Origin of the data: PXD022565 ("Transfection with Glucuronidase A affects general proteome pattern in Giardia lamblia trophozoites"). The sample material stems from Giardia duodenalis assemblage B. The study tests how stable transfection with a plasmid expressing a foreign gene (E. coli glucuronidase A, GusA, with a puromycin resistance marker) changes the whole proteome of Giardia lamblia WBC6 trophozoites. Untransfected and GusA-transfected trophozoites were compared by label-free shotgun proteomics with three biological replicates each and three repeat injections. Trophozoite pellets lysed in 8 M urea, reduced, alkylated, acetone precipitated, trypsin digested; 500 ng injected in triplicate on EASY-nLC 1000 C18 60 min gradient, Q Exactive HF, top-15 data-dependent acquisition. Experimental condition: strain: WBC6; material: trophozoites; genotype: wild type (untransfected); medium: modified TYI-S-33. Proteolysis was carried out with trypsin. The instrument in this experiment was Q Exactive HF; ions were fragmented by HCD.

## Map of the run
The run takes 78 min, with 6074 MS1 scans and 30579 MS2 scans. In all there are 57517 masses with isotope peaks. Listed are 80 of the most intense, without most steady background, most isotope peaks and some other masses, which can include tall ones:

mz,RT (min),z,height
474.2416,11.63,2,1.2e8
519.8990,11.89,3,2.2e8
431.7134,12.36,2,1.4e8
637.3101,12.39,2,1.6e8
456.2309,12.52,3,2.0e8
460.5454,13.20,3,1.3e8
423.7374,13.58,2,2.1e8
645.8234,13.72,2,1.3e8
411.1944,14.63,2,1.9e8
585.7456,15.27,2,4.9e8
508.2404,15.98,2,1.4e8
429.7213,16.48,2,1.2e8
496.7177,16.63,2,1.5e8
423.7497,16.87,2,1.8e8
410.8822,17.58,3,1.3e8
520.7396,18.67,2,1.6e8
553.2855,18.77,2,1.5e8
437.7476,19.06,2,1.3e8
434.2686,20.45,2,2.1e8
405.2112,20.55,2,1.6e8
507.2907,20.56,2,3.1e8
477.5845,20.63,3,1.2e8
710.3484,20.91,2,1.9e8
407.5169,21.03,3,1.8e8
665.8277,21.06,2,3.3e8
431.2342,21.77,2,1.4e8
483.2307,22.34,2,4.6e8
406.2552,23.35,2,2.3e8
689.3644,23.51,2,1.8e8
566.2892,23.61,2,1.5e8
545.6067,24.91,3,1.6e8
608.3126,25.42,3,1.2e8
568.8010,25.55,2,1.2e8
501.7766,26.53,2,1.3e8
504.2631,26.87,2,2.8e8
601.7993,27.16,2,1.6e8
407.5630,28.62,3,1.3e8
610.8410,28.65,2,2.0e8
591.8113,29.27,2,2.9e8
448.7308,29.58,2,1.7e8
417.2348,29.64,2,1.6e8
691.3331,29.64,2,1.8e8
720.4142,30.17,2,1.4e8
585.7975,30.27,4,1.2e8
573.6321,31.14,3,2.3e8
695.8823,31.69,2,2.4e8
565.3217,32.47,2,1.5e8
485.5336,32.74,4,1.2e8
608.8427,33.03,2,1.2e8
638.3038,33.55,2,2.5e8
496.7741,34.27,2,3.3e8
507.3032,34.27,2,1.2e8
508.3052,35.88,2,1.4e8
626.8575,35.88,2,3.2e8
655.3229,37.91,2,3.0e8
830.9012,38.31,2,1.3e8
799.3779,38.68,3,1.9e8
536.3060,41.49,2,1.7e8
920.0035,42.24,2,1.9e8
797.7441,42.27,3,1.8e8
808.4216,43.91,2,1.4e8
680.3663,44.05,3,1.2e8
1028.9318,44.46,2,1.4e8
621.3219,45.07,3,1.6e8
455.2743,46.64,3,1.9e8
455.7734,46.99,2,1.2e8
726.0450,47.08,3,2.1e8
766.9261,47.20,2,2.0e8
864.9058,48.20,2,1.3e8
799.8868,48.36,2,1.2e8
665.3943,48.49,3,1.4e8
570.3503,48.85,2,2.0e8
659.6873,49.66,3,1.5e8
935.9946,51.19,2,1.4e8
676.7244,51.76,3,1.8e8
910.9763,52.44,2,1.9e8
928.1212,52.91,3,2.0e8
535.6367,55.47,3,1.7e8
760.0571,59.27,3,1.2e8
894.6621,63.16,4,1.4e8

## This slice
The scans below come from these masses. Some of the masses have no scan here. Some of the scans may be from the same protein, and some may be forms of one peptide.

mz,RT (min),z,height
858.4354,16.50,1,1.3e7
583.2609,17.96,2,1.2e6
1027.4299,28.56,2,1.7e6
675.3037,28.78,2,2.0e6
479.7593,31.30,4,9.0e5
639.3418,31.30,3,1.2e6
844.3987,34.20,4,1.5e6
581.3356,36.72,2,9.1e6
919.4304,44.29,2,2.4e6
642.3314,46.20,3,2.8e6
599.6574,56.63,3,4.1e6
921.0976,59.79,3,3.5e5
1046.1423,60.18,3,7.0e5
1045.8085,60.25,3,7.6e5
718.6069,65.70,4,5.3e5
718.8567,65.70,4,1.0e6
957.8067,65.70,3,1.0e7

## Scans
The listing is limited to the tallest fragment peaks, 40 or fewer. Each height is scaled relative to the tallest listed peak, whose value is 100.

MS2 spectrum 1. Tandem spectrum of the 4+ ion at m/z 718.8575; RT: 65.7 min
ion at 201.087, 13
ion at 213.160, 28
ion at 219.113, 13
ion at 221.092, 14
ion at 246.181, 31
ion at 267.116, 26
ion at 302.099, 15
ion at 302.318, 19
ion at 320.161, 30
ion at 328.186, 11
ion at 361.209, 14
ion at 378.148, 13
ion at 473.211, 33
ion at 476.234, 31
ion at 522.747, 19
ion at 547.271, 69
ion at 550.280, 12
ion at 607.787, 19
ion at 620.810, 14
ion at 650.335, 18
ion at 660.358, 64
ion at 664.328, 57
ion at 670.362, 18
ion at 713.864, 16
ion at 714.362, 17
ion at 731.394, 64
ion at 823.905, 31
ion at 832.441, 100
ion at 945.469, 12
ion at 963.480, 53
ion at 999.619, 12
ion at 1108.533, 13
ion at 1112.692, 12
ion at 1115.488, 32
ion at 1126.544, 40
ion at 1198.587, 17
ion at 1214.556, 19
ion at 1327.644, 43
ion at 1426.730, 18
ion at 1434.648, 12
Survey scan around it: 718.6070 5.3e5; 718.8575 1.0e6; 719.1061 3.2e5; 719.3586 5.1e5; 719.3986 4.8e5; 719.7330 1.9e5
Peptide call: VIDWRPC[Carbamidomethyl]SLAEVYGVYMTALADDVK as its M+1 isotope
Reliability: 0.99
Fragment assignments:
mz,ion
832.441,y8
547.271,y5
660.358,y6
731.394,y7
664.328,b11++
963.480,y9
1327.644,b11
1126.544,y10
476.234,y4
246.181,y2
823.905,b14++
320.161,int(VYG)
213.160,b2
670.362,b5
1426.730,b12
714.362,b12++ isotope
713.864,b12++
302.099,int(ADD)
361.209,y3
221.092,int(YG)
201.087,int(AE)
1108.533,y10-H2O
945.469,y9-H2O
328.186,b3

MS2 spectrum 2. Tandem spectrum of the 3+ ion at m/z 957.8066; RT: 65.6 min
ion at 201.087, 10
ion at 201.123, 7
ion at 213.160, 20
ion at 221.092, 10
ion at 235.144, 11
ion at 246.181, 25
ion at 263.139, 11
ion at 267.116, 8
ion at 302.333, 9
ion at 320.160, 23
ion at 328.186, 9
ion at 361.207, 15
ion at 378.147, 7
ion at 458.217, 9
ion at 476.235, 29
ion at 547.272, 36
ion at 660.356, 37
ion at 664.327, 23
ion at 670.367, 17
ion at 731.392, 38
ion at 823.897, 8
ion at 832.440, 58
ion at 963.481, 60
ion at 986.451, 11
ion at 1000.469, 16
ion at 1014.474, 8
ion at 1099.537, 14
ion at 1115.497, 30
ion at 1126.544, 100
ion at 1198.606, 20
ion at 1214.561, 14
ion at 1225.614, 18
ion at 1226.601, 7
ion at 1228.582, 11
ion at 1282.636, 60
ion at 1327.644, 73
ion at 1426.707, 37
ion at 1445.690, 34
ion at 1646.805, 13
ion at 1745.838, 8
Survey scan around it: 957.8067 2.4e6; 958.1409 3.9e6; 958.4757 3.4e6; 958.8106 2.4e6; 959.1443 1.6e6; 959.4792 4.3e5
Peptide call: VIDWRPC[Carbamidomethyl]SLAEVYGVYMTALADDVK
Reliability: 0.99
Fragment assignments:
mz,ion
1126.544,y10
1327.644,b11
1282.636,y12
963.481,y9
832.440,y8
731.392,y7
660.356,y6
1426.707,b12
547.272,y5
1445.690,y13
476.235,y4
246.181,y2
664.327,b11++
320.160,int(VYG)
1198.606,b10
213.160,b2
1225.614,y11
670.367,b5
361.207,y3
1646.805,b14
263.139,int(VY)
235.144,int(VY-CO)
201.087,int(AE)
221.092,int(YG)
328.186,b3
458.217,int(DWR)
1014.474,b8
823.897,b14++
201.123,int(SL)

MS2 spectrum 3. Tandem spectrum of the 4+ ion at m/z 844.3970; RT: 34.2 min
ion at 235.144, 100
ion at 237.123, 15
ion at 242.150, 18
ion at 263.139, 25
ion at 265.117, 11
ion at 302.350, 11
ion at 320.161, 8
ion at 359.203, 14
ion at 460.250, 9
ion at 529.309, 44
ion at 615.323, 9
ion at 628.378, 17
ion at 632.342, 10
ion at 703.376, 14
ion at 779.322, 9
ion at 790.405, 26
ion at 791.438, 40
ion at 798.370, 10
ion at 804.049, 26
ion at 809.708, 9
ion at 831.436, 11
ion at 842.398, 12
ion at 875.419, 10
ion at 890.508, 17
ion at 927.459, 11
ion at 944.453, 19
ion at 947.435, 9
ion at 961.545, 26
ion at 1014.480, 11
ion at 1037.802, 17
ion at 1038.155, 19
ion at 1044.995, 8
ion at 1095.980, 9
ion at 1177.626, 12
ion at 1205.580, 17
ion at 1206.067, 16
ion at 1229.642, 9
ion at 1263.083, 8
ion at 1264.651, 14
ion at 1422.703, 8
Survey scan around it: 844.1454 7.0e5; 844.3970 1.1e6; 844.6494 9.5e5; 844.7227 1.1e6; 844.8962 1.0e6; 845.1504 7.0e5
Peptide call: YVGTNNTVDPSHSQIENQLDFSHSATATPSR as its M+1 isotope
Reliability: 0.75
Other contenders: YVGTN[Deamidated]NTVDPSHSQIENQLDFSHSATATPSR - 0.05; YVGTNN[Deamidated]TVDPSHSQIENQLDFSHSATATPSR - 0.05
Deamidation and a 13C precursor both add about 1 Da.
Fragment assignments for the leading candidate:
mz,ion
235.144,a2
804.049,y22+++
790.405,y8
263.139,b2
1038.155,b29+++
242.150,int(QI)
1205.580,y22++
1037.802,y29+++
359.203,y3
703.376,y7
842.398,y23+++
927.459,y9
1014.480,y10
875.419,y24+++
632.342,y6
798.370,b15-H2O++
460.250,y4
1263.083,y23++
1044.995,y19++
320.161,b3

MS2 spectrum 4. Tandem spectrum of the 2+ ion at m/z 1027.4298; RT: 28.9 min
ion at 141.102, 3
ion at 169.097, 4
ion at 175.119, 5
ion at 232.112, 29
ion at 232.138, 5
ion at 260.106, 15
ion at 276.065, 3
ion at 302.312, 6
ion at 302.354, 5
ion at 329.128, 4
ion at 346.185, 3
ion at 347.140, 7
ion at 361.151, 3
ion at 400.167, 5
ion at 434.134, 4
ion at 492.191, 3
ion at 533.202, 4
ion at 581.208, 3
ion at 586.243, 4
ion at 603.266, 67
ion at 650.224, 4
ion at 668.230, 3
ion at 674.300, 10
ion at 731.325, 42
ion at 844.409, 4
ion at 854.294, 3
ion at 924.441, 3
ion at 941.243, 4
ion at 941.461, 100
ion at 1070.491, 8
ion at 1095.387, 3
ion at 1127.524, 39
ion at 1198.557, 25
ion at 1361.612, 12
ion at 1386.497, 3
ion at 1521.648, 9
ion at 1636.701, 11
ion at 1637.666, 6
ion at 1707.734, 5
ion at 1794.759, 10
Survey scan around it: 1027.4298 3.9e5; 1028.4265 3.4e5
Peptide call: C[Carbamidomethyl]VSADC[Carbamidomethyl]YAGEPIGAPC[Carbamidomethyl]NGR
Reliability: 0.99
Fragment assignments:
mz,ion
941.461,y9
603.266,y5
731.325,y7
1127.524,y11
232.112,a2
1198.557,y12
260.106,b2
1361.612,y13
1636.701,y15
1794.759,y17
674.300,y6
1521.648,y14
1070.491,y10
347.140,b3
175.119,y1
400.167,b4-H2O
1707.734,y16
232.138,y2
533.202,b5
434.134,int(SADC[Carbamidomethyl])
586.243,y5-NH3
329.128,b3-H2O
844.409,y8
169.097,int(AP)
924.441,y9-NH3
346.185,y3
141.102,int(AP-CO)
276.065,int(DC[Carbamidomethyl])
1095.387,b10-H2O

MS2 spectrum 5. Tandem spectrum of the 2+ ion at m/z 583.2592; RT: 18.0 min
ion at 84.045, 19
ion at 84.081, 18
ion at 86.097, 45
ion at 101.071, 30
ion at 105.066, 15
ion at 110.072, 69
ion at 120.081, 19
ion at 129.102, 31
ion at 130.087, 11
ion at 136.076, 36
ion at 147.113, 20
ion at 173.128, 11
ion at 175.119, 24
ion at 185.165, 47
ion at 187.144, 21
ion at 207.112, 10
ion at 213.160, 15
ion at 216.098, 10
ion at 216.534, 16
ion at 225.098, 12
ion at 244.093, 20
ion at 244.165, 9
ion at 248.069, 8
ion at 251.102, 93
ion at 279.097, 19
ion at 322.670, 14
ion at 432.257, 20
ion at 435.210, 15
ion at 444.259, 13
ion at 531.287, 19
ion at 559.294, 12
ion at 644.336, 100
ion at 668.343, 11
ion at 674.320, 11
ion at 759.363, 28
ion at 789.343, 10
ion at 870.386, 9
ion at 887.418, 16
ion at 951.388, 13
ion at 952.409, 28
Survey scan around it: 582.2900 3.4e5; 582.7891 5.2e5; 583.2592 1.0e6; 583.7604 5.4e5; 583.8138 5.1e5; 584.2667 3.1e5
Peptide call: DYQDPDSVAR
Reliability: 0.99
Fragment assignments:
mz,ion
644.336,y6
251.102,a2
136.076,Y immonium
101.071,Q immonium
759.363,y7
175.119,y1
432.257,y4
84.045,Q-NH3 immonium
279.097,b2
887.418,y8
435.210,y8-H2O++
322.670,y6++
870.386,y8-NH3
Probable co-eluting peptide: LVYDDQGAQR, 2+, precursor 582.79. Ions: b2 213.160, y5 559.294, y6 674.320, y7 789.343, y8 952.409

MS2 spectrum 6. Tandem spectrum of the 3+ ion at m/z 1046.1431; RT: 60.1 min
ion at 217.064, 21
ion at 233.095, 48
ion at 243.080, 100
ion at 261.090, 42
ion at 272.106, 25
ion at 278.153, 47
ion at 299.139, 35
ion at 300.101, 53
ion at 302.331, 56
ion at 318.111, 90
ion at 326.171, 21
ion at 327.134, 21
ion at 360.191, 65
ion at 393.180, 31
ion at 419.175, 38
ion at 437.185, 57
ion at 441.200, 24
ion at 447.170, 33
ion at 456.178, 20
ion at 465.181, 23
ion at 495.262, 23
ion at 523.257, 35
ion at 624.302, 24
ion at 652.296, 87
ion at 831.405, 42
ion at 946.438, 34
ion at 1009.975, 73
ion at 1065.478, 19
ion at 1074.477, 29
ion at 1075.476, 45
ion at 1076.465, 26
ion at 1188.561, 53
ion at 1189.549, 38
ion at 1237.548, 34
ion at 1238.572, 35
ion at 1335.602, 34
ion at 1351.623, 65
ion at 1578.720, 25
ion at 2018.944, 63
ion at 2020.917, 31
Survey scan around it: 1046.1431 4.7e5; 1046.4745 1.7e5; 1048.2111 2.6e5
Peptide call: EMGFPVYYEPVEDNIYLEDFYKDMK as its M+2 isotope
Reliability: 0.99
Fragment assignments:
mz,ion
243.080,b2-H2O
318.111,b3
652.296,int(PVYYE)
1009.975,y16++
360.191,int(PVY)
1351.623,y10
2018.944,y16
437.185,a4
300.101,b3-H2O
1188.561,y9
233.095,a2
278.153,y2
1075.476,y8
831.405,y6
261.090,b2
299.139,int(YY-CO)
523.257,int(PVYY)
1237.548,y19++
946.438,y7
447.170,b4-H2O
393.180,y3
441.200,int(PVED)
465.181,b4
327.134,int(YY)
326.171,int(EPV)
456.178,int(YYE)

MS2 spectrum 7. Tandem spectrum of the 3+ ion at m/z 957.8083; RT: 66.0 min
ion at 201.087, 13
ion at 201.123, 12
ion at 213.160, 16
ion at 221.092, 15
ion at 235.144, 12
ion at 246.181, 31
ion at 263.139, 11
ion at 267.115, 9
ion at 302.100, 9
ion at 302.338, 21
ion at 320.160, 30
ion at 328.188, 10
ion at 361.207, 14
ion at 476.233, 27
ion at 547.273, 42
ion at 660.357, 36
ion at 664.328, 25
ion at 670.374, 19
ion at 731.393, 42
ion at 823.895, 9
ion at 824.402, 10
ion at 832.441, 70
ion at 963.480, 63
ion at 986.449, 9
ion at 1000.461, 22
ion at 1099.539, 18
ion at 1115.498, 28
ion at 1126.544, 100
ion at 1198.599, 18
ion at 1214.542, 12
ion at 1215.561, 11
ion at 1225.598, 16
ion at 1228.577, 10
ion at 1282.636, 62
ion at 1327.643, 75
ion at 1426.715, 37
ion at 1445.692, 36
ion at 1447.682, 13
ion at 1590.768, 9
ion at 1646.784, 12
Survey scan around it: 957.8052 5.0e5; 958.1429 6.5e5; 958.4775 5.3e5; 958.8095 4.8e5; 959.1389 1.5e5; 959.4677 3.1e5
Same precursor as scan 2 and at about the same time. The peaks in common include scan 2's y6, y7, y8, y9, y10, y11, y12 and y13.
Peptide call: VIDWRPC[Carbamidomethyl]SLAEVYGVYMTALADDVK
Reliability: 0.99
Fragment assignments:
mz,ion
1126.544,y10
1327.643,b11
832.441,y8
963.480,y9
1282.636,y12
731.393,y7
547.273,y5
1426.715,b12
660.357,y6
1445.692,y13
246.181,y2
320.160,int(VYG)
476.233,y4
664.328,b11++
670.374,b5
1198.599,b10
1225.598,y11
213.160,b2
221.092,int(YG)
361.207,y3
201.087,int(AE)
201.123,int(SL)
235.144,int(VY-CO)
1646.784,b14
263.139,int(VY)
328.188,b3
824.402,b14++ isotope
302.100,int(ADD)
823.895,b14++

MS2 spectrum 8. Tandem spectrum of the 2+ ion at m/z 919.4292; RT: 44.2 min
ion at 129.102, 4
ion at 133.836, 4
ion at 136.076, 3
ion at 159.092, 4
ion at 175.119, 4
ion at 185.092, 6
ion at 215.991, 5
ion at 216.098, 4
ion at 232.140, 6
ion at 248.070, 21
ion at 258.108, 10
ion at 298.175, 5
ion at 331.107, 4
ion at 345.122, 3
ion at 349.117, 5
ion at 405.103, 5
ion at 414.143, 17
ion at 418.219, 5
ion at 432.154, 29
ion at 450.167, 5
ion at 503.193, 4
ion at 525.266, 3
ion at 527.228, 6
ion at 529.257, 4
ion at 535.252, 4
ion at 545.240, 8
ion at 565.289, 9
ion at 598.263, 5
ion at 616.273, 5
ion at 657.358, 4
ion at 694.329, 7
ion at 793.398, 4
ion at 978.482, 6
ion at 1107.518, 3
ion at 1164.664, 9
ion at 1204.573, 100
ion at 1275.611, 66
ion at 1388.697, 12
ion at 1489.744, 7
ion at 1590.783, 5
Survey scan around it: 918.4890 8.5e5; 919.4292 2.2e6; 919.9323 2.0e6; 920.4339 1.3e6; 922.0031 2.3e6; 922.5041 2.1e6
Peptide call: SC[Carbamidomethyl]TTIAPENAVEFWGR
Reliability: 0.99
Fragment assignments:
mz,ion
1204.573,y10
1275.611,y11
432.154,b4-H2O
248.070,b2
1388.697,y12
565.289,y4
545.240,b5-H2O
1489.744,y13
694.329,y5
978.482,y8
232.140,y2
418.219,y3
349.117,b3
1590.783,y14
616.273,b6-H2O
450.167,b4
175.119,y1
331.107,b3-H2O
793.398,y6
159.092,W immonium
1107.518,y9

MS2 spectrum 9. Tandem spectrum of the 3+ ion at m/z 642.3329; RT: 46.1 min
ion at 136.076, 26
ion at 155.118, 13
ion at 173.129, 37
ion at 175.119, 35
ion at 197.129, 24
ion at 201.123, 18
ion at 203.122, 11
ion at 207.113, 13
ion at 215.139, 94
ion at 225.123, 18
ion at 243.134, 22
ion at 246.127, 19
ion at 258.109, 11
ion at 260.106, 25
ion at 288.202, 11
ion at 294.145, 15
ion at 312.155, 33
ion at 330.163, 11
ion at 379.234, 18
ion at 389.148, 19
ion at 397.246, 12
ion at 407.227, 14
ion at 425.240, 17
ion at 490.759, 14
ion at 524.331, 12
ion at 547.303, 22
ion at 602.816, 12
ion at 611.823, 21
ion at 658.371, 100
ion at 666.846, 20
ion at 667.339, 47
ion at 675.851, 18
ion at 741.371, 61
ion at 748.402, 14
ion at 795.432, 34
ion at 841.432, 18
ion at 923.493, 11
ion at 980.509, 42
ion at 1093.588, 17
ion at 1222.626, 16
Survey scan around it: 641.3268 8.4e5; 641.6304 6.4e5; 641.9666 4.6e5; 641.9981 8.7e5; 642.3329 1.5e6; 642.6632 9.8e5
Peptide call: ELSIMQELGQHPC[Carbamidomethyl]IIR as its M+1 isotope
Reliability: 0.99
Fragment assignments:
mz,ion
658.371,y5
215.139,a2
741.371,y12++
667.339,y11-NH3++
980.509,y8
173.129,int(LS-CO)
175.119,y1
795.432,y6
312.155,b3-H2O
260.106,int(MQ)
547.303,y9++
243.134,b2
611.823,y10++
666.846,y11-H2O++
389.148,int(MQE)
841.432,y14++
201.123,int(LS)
225.123,b2-H2O
675.851,y11++
425.240,b4-H2O
1093.588,y9
1222.626,y10
490.759,y8++
602.816,y10-H2O++
923.493,y7
258.109,int(QE)
330.163,b3
288.202,y2

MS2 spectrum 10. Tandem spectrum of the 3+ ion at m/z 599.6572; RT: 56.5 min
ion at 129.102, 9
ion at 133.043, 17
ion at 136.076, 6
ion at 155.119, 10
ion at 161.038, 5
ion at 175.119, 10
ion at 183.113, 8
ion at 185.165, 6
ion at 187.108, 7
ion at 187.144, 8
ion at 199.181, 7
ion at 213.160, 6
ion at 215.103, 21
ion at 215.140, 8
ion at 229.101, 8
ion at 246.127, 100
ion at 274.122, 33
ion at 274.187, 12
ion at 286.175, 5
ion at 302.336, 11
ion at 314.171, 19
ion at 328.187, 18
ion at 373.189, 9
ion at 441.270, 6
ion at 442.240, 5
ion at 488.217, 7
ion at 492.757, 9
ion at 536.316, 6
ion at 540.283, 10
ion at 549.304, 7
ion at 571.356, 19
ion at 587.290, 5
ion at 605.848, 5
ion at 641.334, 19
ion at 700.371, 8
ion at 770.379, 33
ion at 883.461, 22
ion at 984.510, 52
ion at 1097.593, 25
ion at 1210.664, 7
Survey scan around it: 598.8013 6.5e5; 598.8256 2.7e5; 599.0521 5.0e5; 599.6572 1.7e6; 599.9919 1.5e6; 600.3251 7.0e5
Peptide call: C[Carbamidomethyl]LVDVLLTIETHEVR
Reliability: 0.99
Fragment assignments:
mz,ion
246.127,a2
984.510,y8
770.379,y6
274.122,b2
1097.593,y9
883.461,y7
215.103,int(VD)
641.334,y5
314.171,int(VDV)
328.187,int(LVD)
133.043,a1
274.187,y2
540.283,y4
175.119,y1
492.757,y8++
373.189,b3
700.371,b6
187.144,int(LT-CO)
215.140,int(LT)
488.217,b4
1210.664,y10
549.304,y9++
187.108,int(VD-CO)
441.270,int(DVLL)
213.160,int(LV)
185.165,int(LV-CO)
442.240,y7++
605.848,y10++
587.290,b5

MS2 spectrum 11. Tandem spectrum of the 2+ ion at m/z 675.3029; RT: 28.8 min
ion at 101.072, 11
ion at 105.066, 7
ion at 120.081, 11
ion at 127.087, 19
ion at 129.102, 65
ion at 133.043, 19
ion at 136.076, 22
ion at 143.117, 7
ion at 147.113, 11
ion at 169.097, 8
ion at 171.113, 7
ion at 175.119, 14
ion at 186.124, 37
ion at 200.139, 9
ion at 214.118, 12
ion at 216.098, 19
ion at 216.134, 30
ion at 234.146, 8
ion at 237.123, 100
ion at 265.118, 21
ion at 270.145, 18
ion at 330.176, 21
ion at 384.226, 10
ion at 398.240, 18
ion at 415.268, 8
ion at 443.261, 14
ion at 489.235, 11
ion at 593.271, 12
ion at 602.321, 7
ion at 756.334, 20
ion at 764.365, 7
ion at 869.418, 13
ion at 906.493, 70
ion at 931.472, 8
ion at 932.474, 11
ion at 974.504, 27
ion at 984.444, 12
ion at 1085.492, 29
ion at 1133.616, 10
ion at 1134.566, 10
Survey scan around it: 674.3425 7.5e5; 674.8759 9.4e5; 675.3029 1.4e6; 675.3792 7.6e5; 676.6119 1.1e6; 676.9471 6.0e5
Peptide call: TYTDLYNNMSK
Reliability: 0.99
Fragment assignments:
mz,ion
237.123,a2
129.102,y1-H2O
216.134,y2-H2O
1085.492,y9
136.076,Y immonium
265.118,b2
756.334,y6
869.418,y7
984.444,y8
593.271,y5
147.113,y1
234.146,y2

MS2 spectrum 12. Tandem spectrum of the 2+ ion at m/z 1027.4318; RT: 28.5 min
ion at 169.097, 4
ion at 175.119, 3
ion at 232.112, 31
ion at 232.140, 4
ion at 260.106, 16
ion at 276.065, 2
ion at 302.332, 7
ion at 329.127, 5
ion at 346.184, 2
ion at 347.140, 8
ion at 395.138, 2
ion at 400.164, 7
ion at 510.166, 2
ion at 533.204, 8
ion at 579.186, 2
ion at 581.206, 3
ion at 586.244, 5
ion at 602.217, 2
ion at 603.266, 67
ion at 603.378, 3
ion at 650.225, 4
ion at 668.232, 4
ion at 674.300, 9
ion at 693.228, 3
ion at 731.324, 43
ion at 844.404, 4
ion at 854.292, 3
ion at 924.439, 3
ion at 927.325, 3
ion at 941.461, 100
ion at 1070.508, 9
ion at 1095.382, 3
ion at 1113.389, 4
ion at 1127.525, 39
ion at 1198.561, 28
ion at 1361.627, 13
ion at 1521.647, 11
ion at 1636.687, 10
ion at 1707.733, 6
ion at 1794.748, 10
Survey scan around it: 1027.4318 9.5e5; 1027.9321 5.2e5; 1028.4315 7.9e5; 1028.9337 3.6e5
Same precursor as scan 4 and at about the same time. Recurring here: scan 4's y10, y11, y12, y13, y14, y15, y16 and y17.
Peptide call: C[Carbamidomethyl]VSADC[Carbamidomethyl]YAGEPIGAPC[Carbamidomethyl]NGR
Reliability: 0.99
Fragment assignments:
mz,ion
941.461,y9
603.266,y5
731.324,y7
1127.525,y11
232.112,a2
1198.561,y12
260.106,b2
1361.627,y13
1521.647,y14
1794.748,y17
1636.687,y15
674.300,y6
1070.508,y10
347.140,b3
533.204,b5
400.164,b4-H2O
1707.733,y16
586.244,y5-NH3
329.127,b3-H2O
844.404,y8
1113.389,b10
232.140,y2
169.097,int(AP)
927.325,b8
175.119,y1
693.228,b6
924.439,y9-NH3
1095.382,b10-H2O
346.184,y3
395.138,int(C[Carbamidomethyl]YA)
276.065,int(DC[Carbamidomethyl])
510.166,int(ADC[Carbamidomethyl]Y)

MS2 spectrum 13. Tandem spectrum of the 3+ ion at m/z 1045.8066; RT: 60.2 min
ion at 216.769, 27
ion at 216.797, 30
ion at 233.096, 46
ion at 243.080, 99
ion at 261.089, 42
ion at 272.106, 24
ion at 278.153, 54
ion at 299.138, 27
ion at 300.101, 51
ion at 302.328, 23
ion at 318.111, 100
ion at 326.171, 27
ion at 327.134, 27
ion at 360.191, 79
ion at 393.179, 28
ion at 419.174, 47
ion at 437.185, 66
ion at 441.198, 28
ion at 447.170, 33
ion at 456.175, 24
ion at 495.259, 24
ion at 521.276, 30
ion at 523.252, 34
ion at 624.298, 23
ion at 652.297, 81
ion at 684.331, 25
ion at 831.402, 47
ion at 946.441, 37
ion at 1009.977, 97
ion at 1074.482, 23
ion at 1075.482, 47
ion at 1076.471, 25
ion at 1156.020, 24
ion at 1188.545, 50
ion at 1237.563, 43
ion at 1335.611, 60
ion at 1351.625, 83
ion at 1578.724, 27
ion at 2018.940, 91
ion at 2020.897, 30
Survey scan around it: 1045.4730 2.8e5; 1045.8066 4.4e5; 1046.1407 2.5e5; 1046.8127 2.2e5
Peptide call: EMGFPVYYEPVEDNIYLEDFYKDMK as its M+1 isotope
Reliability: 0.99
Fragment assignments:
mz,ion
318.111,b3
243.080,b2-H2O
1009.977,y16++
2018.940,y16
1351.625,y10
652.297,int(PVYYE)
360.191,int(PVY)
1335.611,y21++
278.153,y2
300.101,b3-H2O
1188.545,y9
1075.482,y8
831.402,y6
233.096,a2
1237.563,y19++
261.089,b2
946.441,y7
523.252,int(PVYY)
447.170,b4-H2O
521.276,y4
441.198,int(PVED)
393.179,y3
1578.724,y12
299.138,int(YY-CO)
326.171,int(EPV)
327.134,int(YY)
684.331,y5
456.175,int(YYE)
1156.020,y18++
1074.482,y17++

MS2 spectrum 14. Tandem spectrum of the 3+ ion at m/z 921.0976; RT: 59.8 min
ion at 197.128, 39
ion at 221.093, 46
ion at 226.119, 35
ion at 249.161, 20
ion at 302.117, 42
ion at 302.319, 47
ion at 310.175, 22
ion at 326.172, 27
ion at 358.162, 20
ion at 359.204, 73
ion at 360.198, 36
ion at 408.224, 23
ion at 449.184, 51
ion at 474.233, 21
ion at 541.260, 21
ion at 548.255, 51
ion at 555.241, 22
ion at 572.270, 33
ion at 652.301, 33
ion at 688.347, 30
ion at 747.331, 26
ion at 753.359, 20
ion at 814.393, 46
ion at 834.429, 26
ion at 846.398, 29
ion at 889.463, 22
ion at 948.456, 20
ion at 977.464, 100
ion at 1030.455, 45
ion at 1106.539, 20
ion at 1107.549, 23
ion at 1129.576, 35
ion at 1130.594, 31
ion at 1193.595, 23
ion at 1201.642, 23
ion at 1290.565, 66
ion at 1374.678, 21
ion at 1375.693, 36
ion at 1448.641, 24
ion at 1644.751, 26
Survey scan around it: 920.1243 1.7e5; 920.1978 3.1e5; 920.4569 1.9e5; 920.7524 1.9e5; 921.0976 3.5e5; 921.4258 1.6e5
Peptide call: EMGFPVYYEPVEDNIYLEDFYK as its M+1 isotope
Reliability: 0.80
Fragment assignments:
mz,ion
977.464,y7
814.393,y6
572.270,y4
326.172,int(EPV)
1644.751,y13
1448.641,y11
310.175,y2
555.241,y4-NH3

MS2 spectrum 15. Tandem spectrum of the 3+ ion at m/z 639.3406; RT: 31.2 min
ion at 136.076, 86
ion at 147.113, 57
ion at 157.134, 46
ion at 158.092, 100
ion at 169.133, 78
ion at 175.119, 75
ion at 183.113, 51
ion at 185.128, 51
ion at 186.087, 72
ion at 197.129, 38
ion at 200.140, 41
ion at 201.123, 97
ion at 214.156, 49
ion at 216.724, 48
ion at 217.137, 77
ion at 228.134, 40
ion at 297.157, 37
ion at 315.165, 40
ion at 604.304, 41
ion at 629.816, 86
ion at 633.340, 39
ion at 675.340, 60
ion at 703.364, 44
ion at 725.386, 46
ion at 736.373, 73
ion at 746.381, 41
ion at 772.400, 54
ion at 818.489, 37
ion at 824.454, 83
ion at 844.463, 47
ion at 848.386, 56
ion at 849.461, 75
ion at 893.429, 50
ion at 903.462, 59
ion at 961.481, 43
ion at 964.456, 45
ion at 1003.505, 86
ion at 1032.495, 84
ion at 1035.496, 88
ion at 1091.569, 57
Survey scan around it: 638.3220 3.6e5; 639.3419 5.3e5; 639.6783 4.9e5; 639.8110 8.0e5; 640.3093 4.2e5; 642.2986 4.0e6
Peptide call: EVSGHVQELIVDKYATK
Reliability: 0.90
Fragment assignments:
mz,ion
201.123,a2
136.076,Y immonium
824.454,y7
147.113,y1
848.386,b8-H2O
844.463,y15++
725.386,y6
961.481,b9-H2O
633.340,precursor-H2O+++

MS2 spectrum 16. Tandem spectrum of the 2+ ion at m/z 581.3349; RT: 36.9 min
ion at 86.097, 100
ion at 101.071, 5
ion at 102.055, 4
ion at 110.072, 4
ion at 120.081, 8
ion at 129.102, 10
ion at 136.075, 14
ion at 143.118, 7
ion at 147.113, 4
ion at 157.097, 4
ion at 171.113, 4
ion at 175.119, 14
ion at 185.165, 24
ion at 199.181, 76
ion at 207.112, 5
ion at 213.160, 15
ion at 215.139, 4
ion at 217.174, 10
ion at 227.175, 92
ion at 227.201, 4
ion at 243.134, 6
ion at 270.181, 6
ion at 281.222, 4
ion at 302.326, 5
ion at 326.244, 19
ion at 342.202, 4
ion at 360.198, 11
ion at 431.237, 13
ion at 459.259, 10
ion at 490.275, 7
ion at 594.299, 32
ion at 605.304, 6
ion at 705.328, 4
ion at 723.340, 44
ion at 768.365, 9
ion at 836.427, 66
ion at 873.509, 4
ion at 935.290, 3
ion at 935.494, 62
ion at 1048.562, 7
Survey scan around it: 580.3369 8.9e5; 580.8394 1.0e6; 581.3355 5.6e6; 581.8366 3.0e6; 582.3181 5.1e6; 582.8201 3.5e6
Peptide call: ILVLEYAGQR
Reliability: 0.99
Fragment assignments:
mz,ion
86.097,L/I immonium
227.175,b2
199.181,a2
836.427,y7
935.494,y8
723.340,y6
594.299,y5
185.165,int(LV-CO)
326.244,b3
213.160,int(LV)
136.075,Y immonium
175.119,y1
431.237,y4
360.198,y3
243.134,int(LE)
101.071,Q immonium
342.202,int(VLE)
215.139,int(LE-CO)
102.055,E immonium
705.328,y6-H2O

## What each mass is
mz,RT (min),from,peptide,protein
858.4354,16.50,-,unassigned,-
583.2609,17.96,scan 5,DYQDPDSVAR,-
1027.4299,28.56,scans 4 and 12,C[Carbamidomethyl]VSADC[Carbamidomethyl]YAGEPIGAPC[Carbamidomethyl]NGR,-
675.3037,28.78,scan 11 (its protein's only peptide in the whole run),TYTDLYNNMSK,Deoxynucleoside kinase (A0A132NWE8) (rests on one peptide)
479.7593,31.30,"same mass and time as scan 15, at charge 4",EVSGHVQELIVDKYATK,-
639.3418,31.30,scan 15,EVSGHVQELIVDKYATK,-
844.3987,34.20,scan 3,YVGTNNTVDPSHSQIENQLDFSHSATATPSR as its M+1 isotope (uncertain),-
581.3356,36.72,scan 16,ILVLEYAGQR,-
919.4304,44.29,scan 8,SC[Carbamidomethyl]TTIAPENAVEFWGR,-
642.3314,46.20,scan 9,ELSIMQELGQHPC[Carbamidomethyl]IIR as its M+1 isotope,-
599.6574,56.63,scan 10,C[Carbamidomethyl]LVDVLLTIETHEVR,-
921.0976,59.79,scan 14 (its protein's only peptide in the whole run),EMGFPVYYEPVEDNIYLEDFYK as its M+1 isotope (uncertain),"Deoxynucleoside kinase (A0A132NWE8), if the peptide is right (rests on one peptide)"
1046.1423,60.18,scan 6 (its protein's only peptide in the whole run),EMGFPVYYEPVEDNIYLEDFYKDMK as its M+2 isotope,Deoxynucleoside kinase (A0A132NWE8) (rests on one peptide)
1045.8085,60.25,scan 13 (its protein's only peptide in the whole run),EMGFPVYYEPVEDNIYLEDFYKDMK as its M+1 isotope,Deoxynucleoside kinase (A0A132NWE8) (rests on one peptide)
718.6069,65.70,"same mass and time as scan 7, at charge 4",VIDWRPC[Carbamidomethyl]SLAEVYGVYMTALADDVK,-
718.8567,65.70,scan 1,VIDWRPC[Carbamidomethyl]SLAEVYGVYMTALADDVK as its M+1 isotope,-
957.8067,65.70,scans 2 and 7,VIDWRPC[Carbamidomethyl]SLAEVYGVYMTALADDVK,-

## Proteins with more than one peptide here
- Scans 6, 11 and 13: 2 peptides of Deoxynucleoside kinase (QR46_1575, A0A132NWE8). These scans cover residues 74-98 and 155-165 of its 272 residues. Scan 14 may belong here too.